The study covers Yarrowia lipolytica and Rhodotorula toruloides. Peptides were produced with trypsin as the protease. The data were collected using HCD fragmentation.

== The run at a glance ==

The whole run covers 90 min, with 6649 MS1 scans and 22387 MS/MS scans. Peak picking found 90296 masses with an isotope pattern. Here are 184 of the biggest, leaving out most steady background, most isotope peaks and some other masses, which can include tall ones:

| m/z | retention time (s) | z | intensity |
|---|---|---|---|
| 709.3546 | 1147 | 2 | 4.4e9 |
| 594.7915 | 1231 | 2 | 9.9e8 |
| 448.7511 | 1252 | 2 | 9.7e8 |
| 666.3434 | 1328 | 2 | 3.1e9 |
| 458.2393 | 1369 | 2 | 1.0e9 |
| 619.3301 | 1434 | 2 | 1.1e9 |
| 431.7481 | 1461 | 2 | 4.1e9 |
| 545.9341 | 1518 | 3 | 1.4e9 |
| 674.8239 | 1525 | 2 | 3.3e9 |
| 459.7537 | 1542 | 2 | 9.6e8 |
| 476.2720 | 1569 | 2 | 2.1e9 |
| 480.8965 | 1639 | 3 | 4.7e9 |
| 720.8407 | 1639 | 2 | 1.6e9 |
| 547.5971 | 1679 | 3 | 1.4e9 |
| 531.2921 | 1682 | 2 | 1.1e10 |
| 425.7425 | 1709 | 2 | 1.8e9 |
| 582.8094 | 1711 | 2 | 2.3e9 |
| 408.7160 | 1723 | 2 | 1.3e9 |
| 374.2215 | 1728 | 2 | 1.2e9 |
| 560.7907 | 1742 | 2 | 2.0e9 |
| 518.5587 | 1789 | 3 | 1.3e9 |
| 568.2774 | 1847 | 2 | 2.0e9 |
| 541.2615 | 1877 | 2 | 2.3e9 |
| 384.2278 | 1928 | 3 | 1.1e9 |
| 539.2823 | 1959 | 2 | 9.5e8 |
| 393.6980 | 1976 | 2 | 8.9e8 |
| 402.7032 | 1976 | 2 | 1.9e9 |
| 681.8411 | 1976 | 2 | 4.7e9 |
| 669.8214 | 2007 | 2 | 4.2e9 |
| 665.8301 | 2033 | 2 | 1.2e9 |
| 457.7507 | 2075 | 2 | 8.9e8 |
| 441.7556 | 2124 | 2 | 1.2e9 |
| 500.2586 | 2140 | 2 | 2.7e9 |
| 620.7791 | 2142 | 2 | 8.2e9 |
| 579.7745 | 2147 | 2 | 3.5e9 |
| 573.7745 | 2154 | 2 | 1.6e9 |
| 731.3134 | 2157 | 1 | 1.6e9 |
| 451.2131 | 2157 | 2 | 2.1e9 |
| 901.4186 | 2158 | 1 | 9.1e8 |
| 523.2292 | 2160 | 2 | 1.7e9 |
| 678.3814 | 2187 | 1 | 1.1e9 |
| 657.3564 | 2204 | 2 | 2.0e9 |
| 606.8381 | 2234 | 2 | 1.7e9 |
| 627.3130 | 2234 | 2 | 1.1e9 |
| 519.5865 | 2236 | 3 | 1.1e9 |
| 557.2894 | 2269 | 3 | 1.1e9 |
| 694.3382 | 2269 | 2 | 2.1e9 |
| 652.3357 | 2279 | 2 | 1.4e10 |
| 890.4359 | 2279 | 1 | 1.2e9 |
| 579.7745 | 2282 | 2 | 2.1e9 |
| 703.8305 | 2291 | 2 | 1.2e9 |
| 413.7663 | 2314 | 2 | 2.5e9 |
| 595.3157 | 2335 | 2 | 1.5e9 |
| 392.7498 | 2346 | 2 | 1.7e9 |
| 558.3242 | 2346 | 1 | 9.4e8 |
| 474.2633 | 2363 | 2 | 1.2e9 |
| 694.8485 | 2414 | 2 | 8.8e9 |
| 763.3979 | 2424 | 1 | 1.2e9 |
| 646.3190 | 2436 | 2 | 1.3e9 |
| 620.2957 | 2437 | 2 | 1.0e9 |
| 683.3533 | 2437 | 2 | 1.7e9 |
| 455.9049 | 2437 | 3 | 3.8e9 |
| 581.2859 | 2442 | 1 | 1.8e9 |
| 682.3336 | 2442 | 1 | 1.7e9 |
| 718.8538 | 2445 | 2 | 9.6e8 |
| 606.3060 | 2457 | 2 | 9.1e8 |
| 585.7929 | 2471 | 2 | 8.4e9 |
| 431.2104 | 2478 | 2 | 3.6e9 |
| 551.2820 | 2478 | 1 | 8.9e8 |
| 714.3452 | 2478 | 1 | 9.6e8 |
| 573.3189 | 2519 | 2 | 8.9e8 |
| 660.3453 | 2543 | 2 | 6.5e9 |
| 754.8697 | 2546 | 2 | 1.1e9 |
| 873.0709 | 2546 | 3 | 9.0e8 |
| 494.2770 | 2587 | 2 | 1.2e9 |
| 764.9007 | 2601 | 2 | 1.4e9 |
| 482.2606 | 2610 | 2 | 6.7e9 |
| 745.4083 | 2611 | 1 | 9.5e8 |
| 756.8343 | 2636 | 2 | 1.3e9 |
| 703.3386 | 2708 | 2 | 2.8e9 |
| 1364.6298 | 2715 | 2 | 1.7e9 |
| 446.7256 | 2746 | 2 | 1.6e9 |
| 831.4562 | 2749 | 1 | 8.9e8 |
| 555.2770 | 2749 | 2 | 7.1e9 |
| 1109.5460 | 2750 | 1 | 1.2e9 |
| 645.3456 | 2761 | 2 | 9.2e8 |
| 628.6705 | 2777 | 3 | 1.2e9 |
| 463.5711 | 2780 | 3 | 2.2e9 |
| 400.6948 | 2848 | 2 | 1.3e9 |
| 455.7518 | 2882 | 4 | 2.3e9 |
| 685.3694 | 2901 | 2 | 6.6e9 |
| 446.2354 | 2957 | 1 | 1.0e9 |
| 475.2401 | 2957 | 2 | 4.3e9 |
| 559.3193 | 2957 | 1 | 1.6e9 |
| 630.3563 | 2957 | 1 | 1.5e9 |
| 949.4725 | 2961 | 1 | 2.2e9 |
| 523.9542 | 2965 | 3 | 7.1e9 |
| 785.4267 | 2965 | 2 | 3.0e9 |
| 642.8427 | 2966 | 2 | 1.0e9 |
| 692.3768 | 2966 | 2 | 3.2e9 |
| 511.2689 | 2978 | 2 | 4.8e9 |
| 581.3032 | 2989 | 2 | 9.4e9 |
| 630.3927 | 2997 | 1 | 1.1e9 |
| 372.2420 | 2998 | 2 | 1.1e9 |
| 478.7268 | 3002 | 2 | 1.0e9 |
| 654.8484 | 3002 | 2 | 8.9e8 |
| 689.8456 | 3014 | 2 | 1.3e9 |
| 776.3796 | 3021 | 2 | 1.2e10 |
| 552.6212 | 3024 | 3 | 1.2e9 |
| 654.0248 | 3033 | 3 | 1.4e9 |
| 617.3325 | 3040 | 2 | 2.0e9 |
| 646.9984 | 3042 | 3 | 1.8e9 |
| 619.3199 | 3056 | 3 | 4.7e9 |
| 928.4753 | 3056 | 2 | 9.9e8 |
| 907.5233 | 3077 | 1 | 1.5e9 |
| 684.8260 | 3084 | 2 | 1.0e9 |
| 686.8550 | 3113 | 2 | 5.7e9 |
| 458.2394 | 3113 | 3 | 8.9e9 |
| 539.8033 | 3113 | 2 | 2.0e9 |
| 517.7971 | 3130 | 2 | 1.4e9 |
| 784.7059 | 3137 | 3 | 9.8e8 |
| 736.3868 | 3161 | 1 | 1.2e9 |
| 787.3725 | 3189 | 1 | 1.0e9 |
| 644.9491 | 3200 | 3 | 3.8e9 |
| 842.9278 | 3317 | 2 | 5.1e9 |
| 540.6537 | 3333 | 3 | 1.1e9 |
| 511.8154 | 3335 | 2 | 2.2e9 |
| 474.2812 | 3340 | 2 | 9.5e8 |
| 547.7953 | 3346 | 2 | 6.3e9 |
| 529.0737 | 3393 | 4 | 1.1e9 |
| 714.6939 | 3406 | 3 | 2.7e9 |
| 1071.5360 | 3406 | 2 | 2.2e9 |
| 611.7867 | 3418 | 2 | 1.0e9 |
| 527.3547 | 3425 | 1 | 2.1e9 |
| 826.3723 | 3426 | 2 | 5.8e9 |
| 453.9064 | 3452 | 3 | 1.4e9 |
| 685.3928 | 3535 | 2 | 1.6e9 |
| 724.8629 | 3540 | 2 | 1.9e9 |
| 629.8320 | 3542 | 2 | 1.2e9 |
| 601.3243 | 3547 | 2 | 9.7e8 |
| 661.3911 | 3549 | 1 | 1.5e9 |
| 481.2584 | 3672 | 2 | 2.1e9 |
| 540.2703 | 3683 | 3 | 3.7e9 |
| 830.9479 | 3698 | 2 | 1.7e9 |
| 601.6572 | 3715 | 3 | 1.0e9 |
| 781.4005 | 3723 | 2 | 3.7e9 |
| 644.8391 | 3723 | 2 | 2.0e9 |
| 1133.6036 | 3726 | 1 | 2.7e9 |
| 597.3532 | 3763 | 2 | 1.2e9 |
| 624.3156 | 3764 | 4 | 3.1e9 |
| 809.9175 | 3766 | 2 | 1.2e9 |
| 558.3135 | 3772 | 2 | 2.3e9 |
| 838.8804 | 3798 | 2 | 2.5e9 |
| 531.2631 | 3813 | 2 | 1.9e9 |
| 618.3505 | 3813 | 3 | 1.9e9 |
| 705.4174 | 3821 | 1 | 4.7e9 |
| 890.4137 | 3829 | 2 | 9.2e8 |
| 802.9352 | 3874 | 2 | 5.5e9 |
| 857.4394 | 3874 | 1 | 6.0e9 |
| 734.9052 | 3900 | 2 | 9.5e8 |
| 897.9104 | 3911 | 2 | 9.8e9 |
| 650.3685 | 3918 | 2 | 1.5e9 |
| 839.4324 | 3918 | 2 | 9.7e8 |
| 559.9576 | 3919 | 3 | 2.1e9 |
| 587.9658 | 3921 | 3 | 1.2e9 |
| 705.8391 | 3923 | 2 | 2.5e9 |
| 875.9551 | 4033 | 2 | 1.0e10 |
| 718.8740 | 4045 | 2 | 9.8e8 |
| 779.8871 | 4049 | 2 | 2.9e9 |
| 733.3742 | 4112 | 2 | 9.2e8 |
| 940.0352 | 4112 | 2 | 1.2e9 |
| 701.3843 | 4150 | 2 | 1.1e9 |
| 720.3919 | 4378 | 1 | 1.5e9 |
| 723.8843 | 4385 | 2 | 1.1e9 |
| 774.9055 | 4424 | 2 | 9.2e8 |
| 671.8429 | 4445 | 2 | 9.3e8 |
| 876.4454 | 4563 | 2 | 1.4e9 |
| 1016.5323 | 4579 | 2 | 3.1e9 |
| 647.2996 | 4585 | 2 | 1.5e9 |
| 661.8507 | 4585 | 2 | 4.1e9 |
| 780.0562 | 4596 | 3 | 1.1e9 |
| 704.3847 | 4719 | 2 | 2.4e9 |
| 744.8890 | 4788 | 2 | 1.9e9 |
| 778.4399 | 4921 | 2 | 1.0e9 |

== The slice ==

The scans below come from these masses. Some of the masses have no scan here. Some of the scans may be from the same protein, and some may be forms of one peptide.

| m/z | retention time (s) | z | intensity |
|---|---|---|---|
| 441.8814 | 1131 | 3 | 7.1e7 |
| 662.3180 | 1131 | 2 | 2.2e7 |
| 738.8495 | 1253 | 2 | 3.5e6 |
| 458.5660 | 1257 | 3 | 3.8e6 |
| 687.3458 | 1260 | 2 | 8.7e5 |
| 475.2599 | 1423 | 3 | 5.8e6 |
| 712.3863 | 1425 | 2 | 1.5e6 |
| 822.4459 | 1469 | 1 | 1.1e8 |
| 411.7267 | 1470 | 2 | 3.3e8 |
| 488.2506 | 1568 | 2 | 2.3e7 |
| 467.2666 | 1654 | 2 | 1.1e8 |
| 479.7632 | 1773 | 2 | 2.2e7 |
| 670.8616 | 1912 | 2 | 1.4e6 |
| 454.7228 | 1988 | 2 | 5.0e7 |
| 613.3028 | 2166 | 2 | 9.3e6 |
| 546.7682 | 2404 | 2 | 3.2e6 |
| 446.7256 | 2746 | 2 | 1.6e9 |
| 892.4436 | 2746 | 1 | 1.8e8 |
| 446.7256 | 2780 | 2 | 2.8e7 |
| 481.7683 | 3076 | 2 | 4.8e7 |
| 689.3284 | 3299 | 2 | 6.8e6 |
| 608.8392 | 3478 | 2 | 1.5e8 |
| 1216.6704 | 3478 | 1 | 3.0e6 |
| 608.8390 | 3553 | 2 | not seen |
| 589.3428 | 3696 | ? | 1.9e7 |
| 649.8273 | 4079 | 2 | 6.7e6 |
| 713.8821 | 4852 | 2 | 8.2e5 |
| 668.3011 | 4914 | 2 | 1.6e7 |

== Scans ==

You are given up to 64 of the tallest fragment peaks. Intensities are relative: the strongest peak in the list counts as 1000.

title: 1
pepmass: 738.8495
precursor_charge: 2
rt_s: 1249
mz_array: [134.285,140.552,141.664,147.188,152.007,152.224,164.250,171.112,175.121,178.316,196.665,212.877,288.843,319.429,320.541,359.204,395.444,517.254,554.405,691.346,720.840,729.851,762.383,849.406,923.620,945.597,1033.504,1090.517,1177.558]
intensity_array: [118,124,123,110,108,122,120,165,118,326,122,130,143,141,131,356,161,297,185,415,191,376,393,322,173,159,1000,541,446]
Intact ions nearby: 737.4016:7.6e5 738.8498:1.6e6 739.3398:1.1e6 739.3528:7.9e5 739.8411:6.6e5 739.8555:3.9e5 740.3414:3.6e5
Sequence: LGESGPSSASSASPSR
Match probability: 99%
Fragment ions:
- y(1), 175.121
- y(3), 359.204
- y(7), 691.346
- y(8), 762.383
- y(9), 849.406
- y(11), 1033.504
- y(11)²⁺, 517.254
- y(12), 1090.517
- y(13), 1177.558
- b(2), 171.112
- precursor-H2O²⁺, 729.851

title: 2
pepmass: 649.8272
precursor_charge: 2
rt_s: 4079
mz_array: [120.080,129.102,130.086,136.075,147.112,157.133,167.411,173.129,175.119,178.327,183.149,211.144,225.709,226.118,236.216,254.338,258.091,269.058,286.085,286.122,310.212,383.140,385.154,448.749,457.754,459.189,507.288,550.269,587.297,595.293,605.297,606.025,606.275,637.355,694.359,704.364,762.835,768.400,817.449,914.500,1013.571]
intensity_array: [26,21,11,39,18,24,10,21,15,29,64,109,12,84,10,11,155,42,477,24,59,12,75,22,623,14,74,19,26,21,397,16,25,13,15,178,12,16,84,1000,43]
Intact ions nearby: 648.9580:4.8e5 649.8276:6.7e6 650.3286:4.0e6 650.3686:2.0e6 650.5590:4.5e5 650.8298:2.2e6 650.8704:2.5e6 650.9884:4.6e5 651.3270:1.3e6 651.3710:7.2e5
Sequence: GC(nem)VPLVPETMK
Match probability: 99%
Fragment ions:
- y(1), 147.112
- y(5), 605.297
- y(6), 704.364
- y(7), 817.449
- y(8), 914.500
- y(8)²⁺, 457.754
- y(9), 1013.571
- y(9)²⁺, 507.288
- b(2), 286.085
- b(3), 385.154
- b(5), 595.293
- b(6), 694.359
- y(1)-H2O, 129.102
- y(1)-NH3, 130.086
- y(8)-H2O²⁺, 448.749
- a(2), 258.091
- internal PL-CO, 183.149
- internal PL, 211.144
- internal VPL, 310.212
- internal PETM, 459.189
- internal PLVPET, 637.355

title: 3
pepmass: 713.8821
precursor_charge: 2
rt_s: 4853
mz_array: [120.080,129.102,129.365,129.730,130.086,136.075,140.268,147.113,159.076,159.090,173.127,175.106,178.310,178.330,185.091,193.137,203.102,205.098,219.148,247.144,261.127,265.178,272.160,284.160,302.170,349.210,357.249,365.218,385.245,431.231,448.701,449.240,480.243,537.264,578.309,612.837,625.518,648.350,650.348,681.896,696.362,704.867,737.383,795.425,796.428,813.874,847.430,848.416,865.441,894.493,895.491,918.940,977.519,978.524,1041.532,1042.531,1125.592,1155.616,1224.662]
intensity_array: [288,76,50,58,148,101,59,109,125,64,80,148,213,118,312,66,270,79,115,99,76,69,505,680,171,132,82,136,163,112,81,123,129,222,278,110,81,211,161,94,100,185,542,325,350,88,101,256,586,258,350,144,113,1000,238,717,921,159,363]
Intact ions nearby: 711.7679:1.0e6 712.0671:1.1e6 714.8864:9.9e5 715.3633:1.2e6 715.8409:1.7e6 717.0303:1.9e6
Sequence: TTVFLQSLGDFAK
Match probability: 99%
Fragment ions:
- y(1), 147.113
- y(3), 365.218
- y(4), 480.243
- y(5), 537.264
- y(6), 650.348
- y(7), 737.383
- y(8), 865.441
- y(9), 978.524
- y(10), 1125.592
- y(11), 1224.662
- y(11)²⁺, 612.837
- b(2), 203.102
- b(3), 302.170
- b(4), 449.240
- y(1)-H2O, 129.102
- y(1)-NH3, 130.086
- y(8)-H2O, 847.430
- y(8)-NH3, 848.416
- b(2)-H2O, 185.091
- b(3)-H2O, 284.160
- b(4)-H2O, 431.231
- a(2), 175.106
- precursor-H2O²⁺, 704.867
- internal VF-CO, 219.148
- internal VF, 247.144
- immonium F, 120.080

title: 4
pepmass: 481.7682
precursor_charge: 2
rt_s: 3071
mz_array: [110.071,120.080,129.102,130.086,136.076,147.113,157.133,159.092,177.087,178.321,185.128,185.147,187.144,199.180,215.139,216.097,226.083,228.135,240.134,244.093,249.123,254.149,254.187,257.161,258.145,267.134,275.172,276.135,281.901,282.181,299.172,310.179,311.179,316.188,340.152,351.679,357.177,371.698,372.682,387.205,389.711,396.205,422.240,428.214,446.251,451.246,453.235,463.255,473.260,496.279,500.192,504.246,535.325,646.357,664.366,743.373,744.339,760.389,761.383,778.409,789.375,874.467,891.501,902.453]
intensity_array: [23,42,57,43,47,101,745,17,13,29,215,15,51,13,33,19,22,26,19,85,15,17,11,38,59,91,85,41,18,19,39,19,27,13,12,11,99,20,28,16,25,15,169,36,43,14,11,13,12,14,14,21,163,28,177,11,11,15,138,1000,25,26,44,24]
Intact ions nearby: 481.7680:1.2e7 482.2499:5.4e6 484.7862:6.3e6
Sequence: ALNELFQK
Match probability: 99%
Fragment ions:
- y(1), 147.113
- y(2), 275.172
- y(3), 422.240
- y(4), 535.325
- y(5), 664.366
- y(6), 778.409
- y(6)²⁺, 389.711
- y(7), 891.501
- y(7)²⁺, 446.251
- b(2), 185.128
- b(3), 299.172
- b(4), 428.214
- y(1)-H2O, 129.102
- y(1)-NH3, 130.086
- y(2)-H2O, 257.161
- y(2)-NH3, 258.145
- y(5)-H2O, 646.357
- y(6)-NH3, 761.383
- y(7)-NH3, 874.467
- a(2), 157.133
- precursor-NH3²⁺, 473.260
- internal NE-CO, 216.097
- internal NE-H2O, 226.083
- internal LN, 228.135
- internal NE, 244.093
- internal FQ, 276.135
- internal LNE, 357.177
- internal NELF, 504.246
- immonium F, 120.080

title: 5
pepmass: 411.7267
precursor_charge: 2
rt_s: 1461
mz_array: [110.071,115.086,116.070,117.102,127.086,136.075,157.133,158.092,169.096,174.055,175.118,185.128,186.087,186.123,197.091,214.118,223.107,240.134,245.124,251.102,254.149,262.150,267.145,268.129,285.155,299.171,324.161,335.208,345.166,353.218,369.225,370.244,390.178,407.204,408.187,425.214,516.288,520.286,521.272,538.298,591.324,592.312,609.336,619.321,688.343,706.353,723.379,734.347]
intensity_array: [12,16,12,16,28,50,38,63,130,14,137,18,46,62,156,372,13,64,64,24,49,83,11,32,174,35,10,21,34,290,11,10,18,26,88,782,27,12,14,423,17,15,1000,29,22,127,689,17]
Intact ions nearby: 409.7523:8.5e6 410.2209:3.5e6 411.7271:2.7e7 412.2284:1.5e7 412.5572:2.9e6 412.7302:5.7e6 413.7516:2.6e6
Sequence: VNAIYSR
Match probability: 99%
Fragment ions:
- y(1), 175.118
- y(2), 262.150
- y(3), 425.214
- y(4), 538.298
- y(5), 609.336
- y(6), 723.379
- b(2), 214.118
- b(3), 285.155
- y(1)-NH3, 158.092
- y(2)-NH3, 245.124
- y(3)-H2O, 407.204
- y(3)-NH3, 408.187
- y(4)-H2O, 520.286
- y(4)-NH3, 521.272
- y(5)-H2O, 591.324
- y(5)-NH3, 592.312
- y(6)-NH3, 706.353
- b(2)-NH3, 197.091
- b(3)-H2O, 267.145
- b(3)-NH3, 268.129
- a(2), 186.123
- internal AI-CO, 157.133
- internal AI, 185.128
- internal NA, 186.087
- internal YS-CO, 223.107
- internal YS, 251.102
- internal NAI, 299.171
- immonium Y, 136.075

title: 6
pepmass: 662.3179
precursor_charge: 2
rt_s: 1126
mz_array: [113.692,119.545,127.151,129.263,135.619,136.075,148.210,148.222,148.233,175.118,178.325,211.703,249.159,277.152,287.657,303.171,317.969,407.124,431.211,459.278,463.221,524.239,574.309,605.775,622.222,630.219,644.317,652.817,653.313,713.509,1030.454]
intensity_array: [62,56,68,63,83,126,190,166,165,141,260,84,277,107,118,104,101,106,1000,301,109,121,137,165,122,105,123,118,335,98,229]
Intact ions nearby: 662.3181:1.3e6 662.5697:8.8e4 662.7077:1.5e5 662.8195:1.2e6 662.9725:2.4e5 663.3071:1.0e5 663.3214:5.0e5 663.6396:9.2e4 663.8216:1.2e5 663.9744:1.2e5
Sequence: LYADATDDQRR
Match probability: 99%
Fragment ions:
- y(1), 175.118
- y(3), 459.278
- y(4), 574.309
- y(7)²⁺, 431.211
- y(9)²⁺, 524.239
- y(10)²⁺, 605.775
- b(2), 277.152
- b(4), 463.221
- y(9)-NH3, 1030.454
- a(2), 249.159
- precursor-H2O²⁺, 653.313
- immonium Y, 136.075

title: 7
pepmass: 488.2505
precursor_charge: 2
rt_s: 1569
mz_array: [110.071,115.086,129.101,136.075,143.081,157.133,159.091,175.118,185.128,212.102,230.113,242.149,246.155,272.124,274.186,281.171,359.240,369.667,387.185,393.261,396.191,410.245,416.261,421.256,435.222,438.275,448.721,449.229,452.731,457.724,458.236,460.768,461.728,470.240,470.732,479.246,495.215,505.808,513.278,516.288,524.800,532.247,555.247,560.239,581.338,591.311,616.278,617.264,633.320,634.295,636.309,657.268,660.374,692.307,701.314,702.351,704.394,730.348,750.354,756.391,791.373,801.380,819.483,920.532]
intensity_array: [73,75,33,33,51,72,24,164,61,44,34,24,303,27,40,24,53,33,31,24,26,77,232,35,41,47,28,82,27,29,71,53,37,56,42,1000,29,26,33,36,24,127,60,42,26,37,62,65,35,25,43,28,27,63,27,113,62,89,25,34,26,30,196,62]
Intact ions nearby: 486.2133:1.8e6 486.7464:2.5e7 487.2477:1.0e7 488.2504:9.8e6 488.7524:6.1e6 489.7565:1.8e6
Sequence: ALVHDGLAR with an aluminium ion in place of three protons (+23.958 Da) (unlocalised)
Match probability: 90%
Fragment ions:
- y(1), 175.118
- y(2), 246.155
- y(3), 359.240
- y(4), 416.261
- y(5), 555.247
- y(6), 692.307
- y(7), 791.373
- y(7)²⁺, 396.191
- y(8)²⁺, 452.731
- b(2), 185.128
- b(4), 421.256
- b(5), 560.239
- b(6), 617.264
- b(7), 730.348
- b(8), 801.380
- y(7)-H2O²⁺, 387.185
- a(2), 157.133
- a(4), 393.261
- a(5), 532.247
- a(7), 702.351
- precursor-H2O²⁺, 479.246
- internal GLA, 242.149
- immonium H, 110.071

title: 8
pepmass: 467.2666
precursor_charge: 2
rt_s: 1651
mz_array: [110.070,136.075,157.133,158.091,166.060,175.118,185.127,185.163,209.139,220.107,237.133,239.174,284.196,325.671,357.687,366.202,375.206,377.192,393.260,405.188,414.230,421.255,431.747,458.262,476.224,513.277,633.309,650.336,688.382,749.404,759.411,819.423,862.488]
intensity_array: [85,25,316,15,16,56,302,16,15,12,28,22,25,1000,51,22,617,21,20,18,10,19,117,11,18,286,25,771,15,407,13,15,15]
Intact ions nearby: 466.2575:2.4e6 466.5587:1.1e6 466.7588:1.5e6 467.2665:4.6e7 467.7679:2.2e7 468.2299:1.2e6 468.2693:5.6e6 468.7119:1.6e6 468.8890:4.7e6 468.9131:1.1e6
Compared with scan 7, this peptide measures about 41.97 Da lighter. The peaks in common include scan 7's b(2), b(4) and y(1). Shifted by that mass: scan 7's b(7) to 688.382, b(8) to 759.411, y(5) to 513.277, y(6) to 650.336, y(7) to 749.404.
Sequence: ALVHD(-h2o)GLAR
Match probability: 85%
Other contenders: another sequence or form, probability 15%
Fragment ions:
- y(1), 175.118
- y(5), 513.277
- y(6), 650.336
- y(6)²⁺, 325.671
- y(7), 749.404
- y(7)²⁺, 375.206
- y(8), 862.488
- y(8)²⁺, 431.747
- b(2), 185.127
- b(3), 284.196
- b(4), 421.255
- b(7), 688.382
- b(8), 759.411
- y(1)-NH3, 158.091
- y(6)-NH3, 633.309
- y(7)-H2O²⁺, 366.202
- a(2), 157.133
- a(4), 393.260
- precursor-H2O²⁺, 458.262
- internal VH-CO, 209.139
- internal VH, 237.133
- internal HD(-h2o)GL, 405.188
- immonium H, 110.070

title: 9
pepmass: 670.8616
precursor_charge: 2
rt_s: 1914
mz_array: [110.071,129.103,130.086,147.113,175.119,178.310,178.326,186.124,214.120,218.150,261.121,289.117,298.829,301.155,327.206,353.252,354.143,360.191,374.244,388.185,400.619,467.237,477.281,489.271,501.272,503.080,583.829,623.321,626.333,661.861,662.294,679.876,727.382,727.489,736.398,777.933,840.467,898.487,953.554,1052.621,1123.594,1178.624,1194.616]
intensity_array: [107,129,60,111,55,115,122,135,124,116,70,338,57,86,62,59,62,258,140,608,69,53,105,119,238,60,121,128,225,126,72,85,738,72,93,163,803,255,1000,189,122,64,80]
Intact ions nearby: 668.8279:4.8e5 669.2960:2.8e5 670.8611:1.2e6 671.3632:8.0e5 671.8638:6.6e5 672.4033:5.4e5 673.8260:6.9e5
Sequence: SSNVLITHDGVAK
Match probability: 99%
Fragment ions:
- y(1), 147.113
- y(2), 218.150
- y(4), 374.244
- y(5), 489.271
- y(6), 626.333
- y(7), 727.382
- y(8), 840.467
- y(9), 953.554
- y(9)²⁺, 477.281
- y(10), 1052.621
- y(11)²⁺, 583.829
- b(3), 289.117
- b(4), 388.185
- b(5), 501.272
- b(11), 1123.594
- b(12), 1194.616
- y(1)-H2O, 129.103
- y(1)-NH3, 130.086
- a(3), 261.121
- a(4), 360.191
- precursor-H2O²⁺, 661.861
- internal NV-CO, 186.124
- internal NV, 214.120
- internal SNV, 301.155
- internal NVL, 327.206
- internal THD, 354.143
- immonium H, 110.071

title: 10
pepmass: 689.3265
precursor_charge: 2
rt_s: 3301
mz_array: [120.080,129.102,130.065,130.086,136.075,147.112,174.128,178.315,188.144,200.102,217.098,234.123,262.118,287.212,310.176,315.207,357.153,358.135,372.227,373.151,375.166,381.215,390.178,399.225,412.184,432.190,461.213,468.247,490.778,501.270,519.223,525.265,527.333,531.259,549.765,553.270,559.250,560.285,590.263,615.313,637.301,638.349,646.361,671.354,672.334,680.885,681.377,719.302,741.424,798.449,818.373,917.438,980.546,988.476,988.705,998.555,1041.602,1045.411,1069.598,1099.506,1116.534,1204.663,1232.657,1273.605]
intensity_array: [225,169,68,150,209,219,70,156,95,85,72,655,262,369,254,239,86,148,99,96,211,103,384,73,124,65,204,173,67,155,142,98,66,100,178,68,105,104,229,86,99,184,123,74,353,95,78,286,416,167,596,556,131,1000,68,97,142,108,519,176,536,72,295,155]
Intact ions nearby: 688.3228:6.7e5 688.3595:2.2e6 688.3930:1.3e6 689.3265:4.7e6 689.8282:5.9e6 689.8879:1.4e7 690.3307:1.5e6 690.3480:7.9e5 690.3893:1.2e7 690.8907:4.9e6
Sequence: NFQAVVEASGC(nem)K
Match probability: 99%
Fragment ions:
- y(1), 147.112
- y(2), 375.166
- y(3), 432.190
- y(4), 519.223
- y(5), 590.263
- y(6), 719.302
- y(7), 818.373
- y(8), 917.438
- y(9), 988.476
- y(10), 1116.534
- b(2), 262.118
- b(3), 390.178
- b(4), 461.213
- b(5), 560.285
- y(1)-H2O, 129.102
- y(1)-NH3, 130.086
- y(10)-NH3, 1099.506
- y(10)-H2O²⁺, 549.765
- b(3)-NH3, 373.151
- a(2), 234.123
- internal QA, 200.102
- internal AVVE, 399.225
- immonium F, 120.080
Likely co-fragmented peptide: RGSLIVDGLSAYK, 2+, precursor 689.89. Ions: y(2) 310.176, y(3) 381.215, y(4) 468.247, b(5) 527.333, y(6) 638.349, b(7) 741.424, b(8) 798.449, b(10) 998.555, b(11) 1069.598, b(12) 1232.657

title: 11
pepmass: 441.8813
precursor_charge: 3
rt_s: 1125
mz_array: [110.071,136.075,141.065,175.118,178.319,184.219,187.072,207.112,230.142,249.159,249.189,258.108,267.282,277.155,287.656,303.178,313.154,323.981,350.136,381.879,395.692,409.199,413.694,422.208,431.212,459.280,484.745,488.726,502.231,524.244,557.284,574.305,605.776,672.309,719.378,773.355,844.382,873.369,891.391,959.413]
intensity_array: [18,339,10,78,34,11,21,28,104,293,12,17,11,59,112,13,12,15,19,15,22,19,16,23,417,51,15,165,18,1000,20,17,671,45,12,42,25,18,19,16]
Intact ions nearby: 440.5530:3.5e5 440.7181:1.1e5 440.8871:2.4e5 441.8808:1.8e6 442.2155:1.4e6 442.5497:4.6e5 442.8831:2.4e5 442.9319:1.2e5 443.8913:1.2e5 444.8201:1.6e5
Same neutral mass as scan 6, at another charge and at about the same time. Shared peaks include that scan's b(2), y(1), y(3), y(4), y(7)²⁺, y(9)²⁺ and y(10)²⁺.
Sequence: LYADATDDQRR
Match probability: 99%
Fragment ions:
- y(1), 175.118
- y(3), 459.280
- y(3)²⁺, 230.142
- y(4), 574.305
- y(4)²⁺, 287.656
- y(6)²⁺, 395.692
- y(7)²⁺, 431.212
- y(8)²⁺, 488.726
- y(9)²⁺, 524.244
- y(10)²⁺, 605.776
- b(2), 277.155
- y(4)-NH3, 557.284
- y(5)-NH3, 672.309
- y(6)-NH3, 773.355
- y(7)-H2O²⁺, 422.208
- y(8)-NH3, 959.413
- a(2), 249.159
- internal AD, 187.072
- internal ADA, 258.108
- internal YAD, 350.136
- immonium Y, 136.075

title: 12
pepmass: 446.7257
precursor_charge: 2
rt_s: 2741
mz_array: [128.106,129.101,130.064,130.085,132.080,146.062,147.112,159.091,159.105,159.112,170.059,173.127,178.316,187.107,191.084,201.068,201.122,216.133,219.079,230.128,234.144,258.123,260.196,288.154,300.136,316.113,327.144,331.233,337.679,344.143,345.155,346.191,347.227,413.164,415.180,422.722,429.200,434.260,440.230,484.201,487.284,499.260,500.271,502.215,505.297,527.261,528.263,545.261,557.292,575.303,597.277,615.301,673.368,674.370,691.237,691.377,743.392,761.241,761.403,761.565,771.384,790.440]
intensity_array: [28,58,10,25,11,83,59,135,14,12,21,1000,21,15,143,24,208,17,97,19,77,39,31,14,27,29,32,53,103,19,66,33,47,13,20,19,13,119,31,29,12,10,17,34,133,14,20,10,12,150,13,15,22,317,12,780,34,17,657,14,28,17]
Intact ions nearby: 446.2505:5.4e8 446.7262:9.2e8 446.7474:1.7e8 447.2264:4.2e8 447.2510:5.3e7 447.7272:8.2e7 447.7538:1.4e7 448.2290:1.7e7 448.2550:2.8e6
Sequence: MSVEDALK
Match probability: 99%
Fragment ions:
- y(1), 147.112
- y(2), 260.196
- y(3), 331.233
- y(5), 575.303
- y(5)²⁺, 288.154
- y(6), 674.370
- y(7), 761.403
- b(2), 219.079
- y(1)-H2O, 129.101
- y(1)-NH3, 130.085
- y(5)-H2O, 557.292
- y(7)-H2O, 743.392
- b(2)-H2O, 201.068
- b(3)-H2O, 300.136
- a(2), 191.084
- internal EDA, 316.113
- internal VED, 344.143
- internal VEDA, 415.180
Likely co-fragmented peptide: TVWASLSK, 2+, precursor 446.25. Ions: b(2) 201.122, y(2) 234.144, y(3) 347.227, y(4) 434.260, y(5) 505.297, y(6) 691.377, y(7) 790.440

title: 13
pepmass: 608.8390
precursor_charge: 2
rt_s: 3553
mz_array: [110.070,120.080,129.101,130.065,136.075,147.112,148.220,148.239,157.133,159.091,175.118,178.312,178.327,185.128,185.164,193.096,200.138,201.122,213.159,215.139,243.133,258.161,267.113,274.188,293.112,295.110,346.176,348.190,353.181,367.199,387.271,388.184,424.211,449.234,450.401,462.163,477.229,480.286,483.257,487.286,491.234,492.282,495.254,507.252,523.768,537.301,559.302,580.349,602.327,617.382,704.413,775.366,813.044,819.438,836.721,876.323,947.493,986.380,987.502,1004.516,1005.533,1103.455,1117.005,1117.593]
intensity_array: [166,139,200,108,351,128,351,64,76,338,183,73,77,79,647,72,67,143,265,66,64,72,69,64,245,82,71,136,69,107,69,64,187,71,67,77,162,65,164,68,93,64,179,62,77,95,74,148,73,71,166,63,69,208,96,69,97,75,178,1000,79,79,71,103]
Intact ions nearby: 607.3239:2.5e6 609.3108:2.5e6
Sequence: VLGQDSMLVVR
Match probability: 99%
Fragment ions:
- y(1), 175.118
- y(2), 274.188
- y(5), 617.382
- y(6), 704.413
- y(7), 819.438
- y(8), 947.493
- y(9), 1004.516
- y(10), 1117.593
- y(10)²⁺, 559.302
- b(2), 213.159
- y(9)-NH3, 987.502
- b(5)-H2O, 495.254
- a(2), 185.164
- internal QDSM, 462.163

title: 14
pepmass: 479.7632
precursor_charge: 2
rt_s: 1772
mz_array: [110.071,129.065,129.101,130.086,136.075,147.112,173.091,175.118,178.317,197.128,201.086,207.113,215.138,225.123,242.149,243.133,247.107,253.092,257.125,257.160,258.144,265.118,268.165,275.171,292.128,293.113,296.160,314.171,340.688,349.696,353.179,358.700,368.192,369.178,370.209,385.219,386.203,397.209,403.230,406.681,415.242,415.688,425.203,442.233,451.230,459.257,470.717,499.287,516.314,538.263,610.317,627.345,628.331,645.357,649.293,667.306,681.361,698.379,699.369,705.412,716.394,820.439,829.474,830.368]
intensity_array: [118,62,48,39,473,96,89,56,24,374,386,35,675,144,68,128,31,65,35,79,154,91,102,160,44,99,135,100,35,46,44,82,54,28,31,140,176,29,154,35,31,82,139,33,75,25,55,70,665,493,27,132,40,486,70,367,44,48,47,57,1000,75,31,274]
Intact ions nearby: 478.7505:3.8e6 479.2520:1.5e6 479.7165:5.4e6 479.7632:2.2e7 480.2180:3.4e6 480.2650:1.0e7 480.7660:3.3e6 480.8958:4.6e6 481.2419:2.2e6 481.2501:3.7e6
Sequence: ELAELQQK
Match probability: 99%
Fragment ions:
- y(1), 147.112
- y(2), 275.171
- y(3), 403.230
- y(4), 516.314
- y(5), 645.357
- y(6), 716.394
- y(6)²⁺, 358.700
- y(7), 829.474
- y(7)²⁺, 415.242
- b(2), 243.133
- b(3), 314.171
- y(1)-H2O, 129.101
- y(1)-NH3, 130.086
- y(2)-H2O, 257.160
- y(2)-NH3, 258.144
- y(3)-H2O, 385.219
- y(3)-NH3, 386.203
- y(4)-NH3, 499.287
- y(5)-H2O, 627.345
- y(5)-NH3, 628.331
- y(6)-H2O, 698.379
- y(6)-NH3, 699.369
- y(6)-H2O²⁺, 349.696
- b(2)-H2O, 225.123
- b(3)-H2O, 296.160
- b(4)-H2O, 425.203
- a(2), 215.138
- internal AE-CO, 173.091
- internal AE, 201.086
- internal LQ, 242.149
- internal QQ, 257.125
- internal LQQ, 370.209
- internal AELQ, 442.233

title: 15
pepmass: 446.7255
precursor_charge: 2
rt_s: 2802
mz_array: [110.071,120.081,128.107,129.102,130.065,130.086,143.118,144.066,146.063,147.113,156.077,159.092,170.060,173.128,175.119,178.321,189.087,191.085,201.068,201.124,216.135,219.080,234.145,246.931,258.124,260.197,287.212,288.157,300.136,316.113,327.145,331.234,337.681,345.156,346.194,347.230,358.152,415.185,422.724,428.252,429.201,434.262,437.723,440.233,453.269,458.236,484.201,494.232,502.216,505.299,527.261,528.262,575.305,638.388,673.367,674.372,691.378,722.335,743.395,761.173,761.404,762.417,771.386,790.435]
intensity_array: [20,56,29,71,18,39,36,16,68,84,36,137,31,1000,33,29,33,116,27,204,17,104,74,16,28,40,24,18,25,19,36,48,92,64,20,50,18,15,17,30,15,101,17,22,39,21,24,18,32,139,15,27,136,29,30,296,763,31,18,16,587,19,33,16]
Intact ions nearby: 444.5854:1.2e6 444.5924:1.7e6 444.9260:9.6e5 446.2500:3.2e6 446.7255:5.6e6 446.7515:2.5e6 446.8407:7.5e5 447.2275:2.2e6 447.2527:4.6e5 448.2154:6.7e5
Same precursor as scan 12. Recurring here: scan 12's b(2), y(1), y(2), y(3), y(5), y(5)²⁺, y(6) and y(7).
Sequence: MSVEDALK
Match probability: 98%
Fragment ions:
- y(1), 147.113
- y(2), 260.197
- y(3), 331.234
- y(5), 575.305
- y(5)²⁺, 288.157
- y(6), 674.372
- y(7), 761.404
- b(2), 219.080
- y(1)-H2O, 129.102
- y(1)-NH3, 130.086
- y(4)-H2O, 428.252
- y(7)-H2O, 743.395
- b(2)-H2O, 201.068
- b(3)-H2O, 300.136
- a(2), 191.085
- precursor-H2O²⁺, 437.723
- internal EDA, 316.113
- internal VEDA, 415.185
- internal EDAL, 429.201

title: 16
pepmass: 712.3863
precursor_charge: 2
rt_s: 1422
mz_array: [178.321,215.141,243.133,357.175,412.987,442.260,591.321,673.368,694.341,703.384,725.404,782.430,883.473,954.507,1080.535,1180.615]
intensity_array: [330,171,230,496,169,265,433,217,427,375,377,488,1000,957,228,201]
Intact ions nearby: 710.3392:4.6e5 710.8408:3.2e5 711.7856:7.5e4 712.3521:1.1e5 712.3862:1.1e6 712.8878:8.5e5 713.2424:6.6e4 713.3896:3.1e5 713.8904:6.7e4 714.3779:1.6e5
Sequence: IENIATGPNNRPK
Match probability: 99%
Fragment ions:
- y(6), 725.404
- y(7), 782.430
- y(8), 883.473
- y(9), 954.507
- y(11)²⁺, 591.321
- b(2), 243.133
- b(3), 357.175
- b(11), 1180.615
- a(2), 215.141
- precursor-H2O²⁺, 703.384

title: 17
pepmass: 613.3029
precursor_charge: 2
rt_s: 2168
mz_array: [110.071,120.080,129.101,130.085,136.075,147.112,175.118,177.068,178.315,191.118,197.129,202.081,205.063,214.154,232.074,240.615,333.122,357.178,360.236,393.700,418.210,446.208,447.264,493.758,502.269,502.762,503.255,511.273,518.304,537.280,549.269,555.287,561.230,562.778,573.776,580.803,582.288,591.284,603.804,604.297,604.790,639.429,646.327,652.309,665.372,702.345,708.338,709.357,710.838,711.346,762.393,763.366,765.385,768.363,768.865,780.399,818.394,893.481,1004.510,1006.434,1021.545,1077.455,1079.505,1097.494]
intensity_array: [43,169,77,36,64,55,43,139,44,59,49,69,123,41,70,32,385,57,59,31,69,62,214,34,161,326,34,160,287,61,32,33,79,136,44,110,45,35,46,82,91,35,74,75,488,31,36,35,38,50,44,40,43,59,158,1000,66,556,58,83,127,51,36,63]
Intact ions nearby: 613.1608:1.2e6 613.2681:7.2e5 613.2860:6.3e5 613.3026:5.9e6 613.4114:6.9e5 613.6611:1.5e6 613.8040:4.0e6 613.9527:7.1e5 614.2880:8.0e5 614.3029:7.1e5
Sequence: no peptide assigned

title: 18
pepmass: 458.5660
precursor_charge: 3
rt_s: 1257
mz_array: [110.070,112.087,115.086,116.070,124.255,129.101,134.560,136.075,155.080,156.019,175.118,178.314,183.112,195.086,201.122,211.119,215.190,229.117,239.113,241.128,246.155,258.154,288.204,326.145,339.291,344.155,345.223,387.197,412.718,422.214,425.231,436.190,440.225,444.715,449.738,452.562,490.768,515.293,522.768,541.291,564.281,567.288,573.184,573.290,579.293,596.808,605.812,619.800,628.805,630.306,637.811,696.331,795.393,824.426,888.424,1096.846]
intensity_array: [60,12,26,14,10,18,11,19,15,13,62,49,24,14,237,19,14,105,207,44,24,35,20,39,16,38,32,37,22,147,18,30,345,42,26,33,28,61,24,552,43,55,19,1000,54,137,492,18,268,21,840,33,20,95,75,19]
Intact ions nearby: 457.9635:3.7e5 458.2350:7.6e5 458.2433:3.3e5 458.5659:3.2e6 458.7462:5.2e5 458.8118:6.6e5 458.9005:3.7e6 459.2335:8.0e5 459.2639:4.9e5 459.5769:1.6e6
Sequence: VETRPPDSM(ox)VAR
Match probability: 99%
Fragment ions:
- y(1), 175.118
- y(2), 246.155
- y(3), 345.223
- y(5), 579.293
- y(8), 888.424
- y(8)²⁺, 444.715
- y(9)²⁺, 522.768
- y(10)²⁺, 573.290
- y(11)²⁺, 637.811
- b(2), 229.117
- b(7), 795.393
- y(5)-CH4SO, 515.293
- y(8)-CH4SO, 824.426
- y(8)-CH4SO²⁺, 412.718
- y(9)-CH4SO²⁺, 490.768
- y(10)-CH4SO²⁺, 541.291
- y(10)-H2O²⁺, 564.281
- y(11)-CH4SO²⁺, 605.812
- y(11)-H2O²⁺, 628.805
- a(2), 201.122
- precursor-H2O³⁺, 452.562
- internal TR, 258.154
- internal ETR, 387.197
- immonium R-NH3, 112.087

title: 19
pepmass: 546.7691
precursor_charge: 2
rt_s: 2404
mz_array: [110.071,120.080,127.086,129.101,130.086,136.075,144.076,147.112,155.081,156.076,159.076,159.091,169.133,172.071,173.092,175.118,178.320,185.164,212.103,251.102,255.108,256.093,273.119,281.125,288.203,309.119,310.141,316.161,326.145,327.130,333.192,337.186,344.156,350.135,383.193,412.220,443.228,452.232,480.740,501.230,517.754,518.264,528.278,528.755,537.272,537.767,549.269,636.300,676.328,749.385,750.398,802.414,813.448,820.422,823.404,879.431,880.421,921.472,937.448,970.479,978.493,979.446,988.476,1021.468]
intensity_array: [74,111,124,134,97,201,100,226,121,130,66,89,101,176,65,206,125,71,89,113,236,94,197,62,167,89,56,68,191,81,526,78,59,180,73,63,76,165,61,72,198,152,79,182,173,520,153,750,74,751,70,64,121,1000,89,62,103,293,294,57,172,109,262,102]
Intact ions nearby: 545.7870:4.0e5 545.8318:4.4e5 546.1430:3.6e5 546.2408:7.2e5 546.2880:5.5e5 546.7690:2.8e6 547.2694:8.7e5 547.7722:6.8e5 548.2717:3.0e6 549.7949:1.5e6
Sequence: NGTALSTDWK
Match probability: 99%
Fragment ions:
- y(1), 147.112
- y(2), 333.192
- y(4), 549.269
- y(5), 636.300
- y(6), 749.385
- y(7), 820.422
- y(8), 921.472
- y(9), 978.493
- b(2), 172.071
- b(3), 273.119
- b(4), 344.156
- y(1)-H2O, 129.101
- y(1)-NH3, 130.086
- y(2)-NH3, 316.161
- y(5)-NH3²⁺, 310.141
- y(7)-H2O, 802.414
- y(8)-H2O²⁺, 452.232
- y(9)-H2O²⁺, 480.740
- b(3)-H2O, 255.108
- b(3)-NH3, 256.093
- b(4)-H2O, 326.145
- b(4)-NH3, 327.130
- a(2), 144.076
- precursor-H2O²⁺, 537.767
- internal TA-H2O, 155.081
- internal GT, 159.076
- internal TA, 173.092
- immonium W, 159.091

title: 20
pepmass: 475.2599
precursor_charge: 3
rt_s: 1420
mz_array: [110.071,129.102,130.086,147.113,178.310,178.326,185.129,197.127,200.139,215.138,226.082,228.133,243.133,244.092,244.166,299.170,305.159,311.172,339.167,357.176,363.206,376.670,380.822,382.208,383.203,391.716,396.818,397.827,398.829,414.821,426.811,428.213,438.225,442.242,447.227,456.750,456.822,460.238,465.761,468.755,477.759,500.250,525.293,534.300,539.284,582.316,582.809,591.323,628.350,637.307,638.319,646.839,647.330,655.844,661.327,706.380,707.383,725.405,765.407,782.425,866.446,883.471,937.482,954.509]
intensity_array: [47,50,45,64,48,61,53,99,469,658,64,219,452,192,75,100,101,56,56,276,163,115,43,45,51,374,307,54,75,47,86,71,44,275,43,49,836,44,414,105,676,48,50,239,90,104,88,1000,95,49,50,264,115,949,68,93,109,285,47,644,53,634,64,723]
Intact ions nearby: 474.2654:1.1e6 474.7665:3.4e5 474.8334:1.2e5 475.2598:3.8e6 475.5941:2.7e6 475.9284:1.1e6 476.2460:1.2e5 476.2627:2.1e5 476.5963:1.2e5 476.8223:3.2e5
Same neutral mass as scan 16, at another charge and at about the same time. Recurring here: that scan's b(2), b(3), y(6), y(7), y(8), y(9) and y(11)²⁺.
Sequence: IENIATGPNNRPK
Match probability: 99%
Fragment ions:
- y(1), 147.113
- y(2), 244.166
- y(5), 628.350
- y(6), 725.405
- y(6)²⁺, 363.206
- y(7), 782.425
- y(7)²⁺, 391.716
- y(8), 883.471
- y(8)²⁺, 442.242
- y(9), 954.509
- y(9)²⁺, 477.759
- y(10)²⁺, 534.300
- y(11)²⁺, 591.323
- y(12)²⁺, 655.844
- b(2), 243.133
- b(3), 357.176
- y(1)-H2O, 129.102
- y(1)-NH3, 130.086
- y(7)-NH3²⁺, 383.203
- y(8)-NH3, 866.446
- y(9)-NH3, 937.482
- y(9)-H2O²⁺, 468.755
- y(10)-H2O²⁺, 525.293
- y(11)-H2O²⁺, 582.316
- y(11)-NH3²⁺, 582.809
- y(12)-H2O²⁺, 646.839
- y(12)-NH3²⁺, 647.330
- b(3)-H2O, 339.167
- a(2), 215.138
- internal IA, 185.129
- internal NI-CO, 200.139
- internal EN-H2O, 226.082
- internal NI, 228.133
- internal EN, 244.092
- internal NIA, 299.170
- internal ENIA, 428.213

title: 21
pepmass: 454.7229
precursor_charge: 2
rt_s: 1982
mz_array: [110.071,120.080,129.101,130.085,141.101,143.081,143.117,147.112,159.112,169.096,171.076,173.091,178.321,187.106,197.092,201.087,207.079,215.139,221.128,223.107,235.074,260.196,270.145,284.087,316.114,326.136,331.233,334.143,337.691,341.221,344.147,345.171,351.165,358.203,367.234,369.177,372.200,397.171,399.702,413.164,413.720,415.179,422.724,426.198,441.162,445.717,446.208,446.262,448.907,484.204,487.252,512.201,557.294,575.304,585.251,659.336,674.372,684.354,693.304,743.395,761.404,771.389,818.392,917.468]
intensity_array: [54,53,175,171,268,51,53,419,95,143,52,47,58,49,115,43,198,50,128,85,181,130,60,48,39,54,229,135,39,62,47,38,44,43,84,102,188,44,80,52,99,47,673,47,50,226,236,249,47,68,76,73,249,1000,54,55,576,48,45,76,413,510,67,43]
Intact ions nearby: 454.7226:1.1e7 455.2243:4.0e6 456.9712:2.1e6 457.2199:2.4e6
Compared with scan 12, the neutral mass is about 15.99 Da heavier. Recurring here: scan 12's y(1), y(2), y(3), y(5), y(6) and y(7). Shifted by that mass: that scan's b(2) to 235.074.
Sequence: M(ox)SVEDALK
Match probability: 99%
Fragment ions:
- y(1), 147.112
- y(2), 260.196
- y(3), 331.233
- y(4), 446.262
- y(5), 575.304
- y(6), 674.372
- y(6)²⁺, 337.691
- y(7), 761.404
- b(2), 235.074
- b(3), 334.143
- y(1)-H2O, 129.101
- y(1)-NH3, 130.085
- y(5)-H2O, 557.294
- y(7)-H2O, 743.395
- y(7)-H2O²⁺, 372.200
- b(2)-CH4SO, 171.076
- b(3)-CH4SO, 270.145
- b(6)-CH4SO, 585.251
- a(2), 207.079
- precursor-CH4SO²⁺, 422.724
- precursor-H2O²⁺, 445.717
- precursor-NH3²⁺, 446.208
- internal SV-CO, 159.112
- internal SV-H2O, 169.096
- internal SV, 187.106
- internal EDA, 316.114
- internal VED-H2O, 326.136
- internal VED, 344.147
- internal VEDA, 415.179

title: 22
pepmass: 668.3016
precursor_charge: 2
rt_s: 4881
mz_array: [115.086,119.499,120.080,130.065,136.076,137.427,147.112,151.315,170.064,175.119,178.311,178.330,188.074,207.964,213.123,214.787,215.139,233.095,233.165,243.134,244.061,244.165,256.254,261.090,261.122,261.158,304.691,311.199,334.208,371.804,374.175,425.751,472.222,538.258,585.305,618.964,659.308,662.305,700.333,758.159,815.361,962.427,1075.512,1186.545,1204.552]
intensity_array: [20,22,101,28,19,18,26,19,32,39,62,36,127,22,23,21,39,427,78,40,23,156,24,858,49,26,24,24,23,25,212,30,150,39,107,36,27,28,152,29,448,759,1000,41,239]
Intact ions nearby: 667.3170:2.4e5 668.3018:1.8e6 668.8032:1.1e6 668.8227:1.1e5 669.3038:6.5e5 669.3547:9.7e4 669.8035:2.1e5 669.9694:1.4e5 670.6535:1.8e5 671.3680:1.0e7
Sequence: MELFDDIC(nem)PK
Match probability: 99%
Fragment ions:
- y(1), 147.112
- y(2), 244.165
- y(3), 472.222
- y(4), 585.305
- y(5), 700.333
- y(6), 815.361
- y(7), 962.427
- y(8), 1075.512
- y(8)²⁺, 538.258
- y(9), 1204.552
- b(2), 261.090
- b(3), 374.175
- y(9)-H2O, 1186.545
- a(2), 233.095
- internal EL-CO, 215.139
- internal LF-CO, 233.165
- internal EL, 243.134
- internal LF, 261.158
- immonium F, 120.080

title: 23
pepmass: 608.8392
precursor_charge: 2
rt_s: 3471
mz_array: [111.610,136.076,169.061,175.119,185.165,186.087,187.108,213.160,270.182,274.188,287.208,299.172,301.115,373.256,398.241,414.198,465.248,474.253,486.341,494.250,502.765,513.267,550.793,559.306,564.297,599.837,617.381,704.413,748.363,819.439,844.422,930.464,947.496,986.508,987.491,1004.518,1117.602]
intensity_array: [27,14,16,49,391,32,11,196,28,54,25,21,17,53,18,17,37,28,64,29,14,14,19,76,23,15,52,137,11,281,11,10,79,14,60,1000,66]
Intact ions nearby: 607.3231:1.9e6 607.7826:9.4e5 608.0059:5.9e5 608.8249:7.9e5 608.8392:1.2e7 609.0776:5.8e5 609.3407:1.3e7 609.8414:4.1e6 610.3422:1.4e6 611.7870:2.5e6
Same precursor as scan 13. Shared peaks include scan 13's y(2), y(5), y(6), y(7), y(8), y(9), y(10) and y(10)²⁺.
Sequence: VLGQDSMLVVR
Match probability: 99%
Fragment ions:
- y(1), 175.119
- y(2), 274.188
- y(3), 373.256
- y(4), 486.341
- y(5), 617.381
- y(6), 704.413
- y(7), 819.439
- y(8), 947.496
- y(8)²⁺, 474.253
- y(9), 1004.518
- y(9)²⁺, 502.765
- y(10), 1117.602
- y(10)²⁺, 559.306
- b(2), 213.160
- b(3), 270.182
- b(4), 398.241
- b(5), 513.267
- b(8), 844.422
- y(8)-NH3, 930.464
- y(8)-H2O²⁺, 465.248
- y(9)-H2O, 986.508
- y(9)-NH3, 987.491
- y(9)-NH3²⁺, 494.250
- y(10)-NH3²⁺, 550.793
- a(2), 185.165
- precursor-H2O²⁺, 599.837
- internal GQ, 186.087
- internal LGQ, 299.172
- internal GQD, 301.115
- internal LGQD, 414.198

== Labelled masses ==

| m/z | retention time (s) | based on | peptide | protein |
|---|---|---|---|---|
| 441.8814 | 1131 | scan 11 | LYADATDDQRR | RHTO0S01e14840g1_1 (A0A061ALB7) |
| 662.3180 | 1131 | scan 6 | LYADATDDQRR | RHTO0S01e14840g1_1 (A0A061ALB7) |
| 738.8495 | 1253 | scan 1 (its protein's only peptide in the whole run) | LGESGPSSASSASPSR | Proteophosphoglycan ppg4 (A0A0K3CNP3) (rests on one peptide) |
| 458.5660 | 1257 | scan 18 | VETRPPDSM(ox)VAR | RHTO0S01e14840g1_1 (A0A061ALB7) |
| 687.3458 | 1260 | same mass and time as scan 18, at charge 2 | VETRPPDSM(ox)VAR | RHTO0S01e14840g1_1 (A0A061ALB7) |
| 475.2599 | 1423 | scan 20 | IENIATGPNNRPK | Peptidyl-prolyl cis-trans isomerase (A0A061AW48) |
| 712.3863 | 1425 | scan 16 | IENIATGPNNRPK | Peptidyl-prolyl cis-trans isomerase (A0A061AW48) |
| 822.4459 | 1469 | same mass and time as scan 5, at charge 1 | VNAIYSR | RHTO0S09e04808g1_1 (A0A061B9C0) |
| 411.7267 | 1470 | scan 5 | VNAIYSR | RHTO0S09e04808g1_1 (A0A061B9C0) |
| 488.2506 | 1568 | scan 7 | ALVHDGLAR with an aluminium ion in place of three protons (+23.958 Da) (unlocalised) | 40S ribosomal protein S12 (A0A511KGH5) |
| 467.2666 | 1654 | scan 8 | ALVHD(-h2o)GLAR | 40S ribosomal protein S12 (A0A511KGH5) |
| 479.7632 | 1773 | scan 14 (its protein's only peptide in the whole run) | ELAELQQK | Ubiquitin-conjugating enzyme E2 W (A0A511KJQ1) (rests on one peptide) |
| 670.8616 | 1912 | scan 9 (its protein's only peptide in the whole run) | SSNVLITHDGVAK | TKL/TKL-ccin protein kinase (A0A0K3CL12) (rests on one peptide) |
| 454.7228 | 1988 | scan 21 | M(ox)SVEDALK | 40S ribosomal protein S12 (A0A511KGH5) |
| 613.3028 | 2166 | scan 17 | unknown | - |
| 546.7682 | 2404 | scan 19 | NGTALSTDWK | RHTO0S01e14840g1_1 (A0A061ALB7) |
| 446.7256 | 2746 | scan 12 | MSVEDALK | 40S ribosomal protein S12 (A0A511KGH5) |
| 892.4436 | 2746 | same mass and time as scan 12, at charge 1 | MSVEDALK | 40S ribosomal protein S12 (A0A511KGH5) |
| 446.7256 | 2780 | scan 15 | MSVEDALK | 40S ribosomal protein S12 (A0A511KGH5) |
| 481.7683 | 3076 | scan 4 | ALNELFQK | RHTO0S01e14840g1_1 (A0A061ALB7) |
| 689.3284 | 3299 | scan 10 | NFQAVVEASGC(nem)K | RHTO0S09e04808g1_1 (A0A061B9C0) |
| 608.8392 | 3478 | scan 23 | VLGQDSMLVVR | Peptidyl-prolyl cis-trans isomerase (A0A061AW48) |
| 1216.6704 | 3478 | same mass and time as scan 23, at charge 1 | VLGQDSMLVVR | Peptidyl-prolyl cis-trans isomerase (A0A061AW48) |
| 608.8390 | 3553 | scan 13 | VLGQDSMLVVR | Peptidyl-prolyl cis-trans isomerase (A0A061AW48) |
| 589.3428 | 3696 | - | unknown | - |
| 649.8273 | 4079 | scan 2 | GC(nem)VPLVPETMK | RHTO0S09e04808g1_1 (A0A061B9C0) |
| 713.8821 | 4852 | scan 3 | TTVFLQSLGDFAK | RHTO0S09e04808g1_1 (A0A061B9C0) |
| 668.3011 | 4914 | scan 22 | MELFDDIC(nem)PK | Peptidyl-prolyl cis-trans isomerase (A0A061AW48) |

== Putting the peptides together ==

- Scans 2, 3, 5 and 10: 4 peptides of RHTO0S09e04808g1_1 (RHTO0S_09e04808g, A0A061B9C0). These scans cover residues 32-42, 58-69 and 76-95 of its 128 residues.
- Scans 4, 6, 11, 18 and 19: 4 peptides of RHTO0S01e14840g1_1 (RHTO0S_01e14840g, A0A061ALB7). These scans cover residues 152-170, 180-189 and 196-207 of its 211 residues.
- Scans 7, 8, 12, 15 and 21: 2 peptides of 40S ribosomal protein S12 (Rt10032_c07g3032, A0A511KGH5). These scans cover residues 29-36 and 42-50 of its 194 residues.
- Scans 13, 16, 20, 22 and 23: 3 peptides of Peptidyl-prolyl cis-trans isomerase (RHTO0S_06e01618g, A0A061AW48). These scans cover residues 22-31, 137-147 and 149-161 of its 172 residues.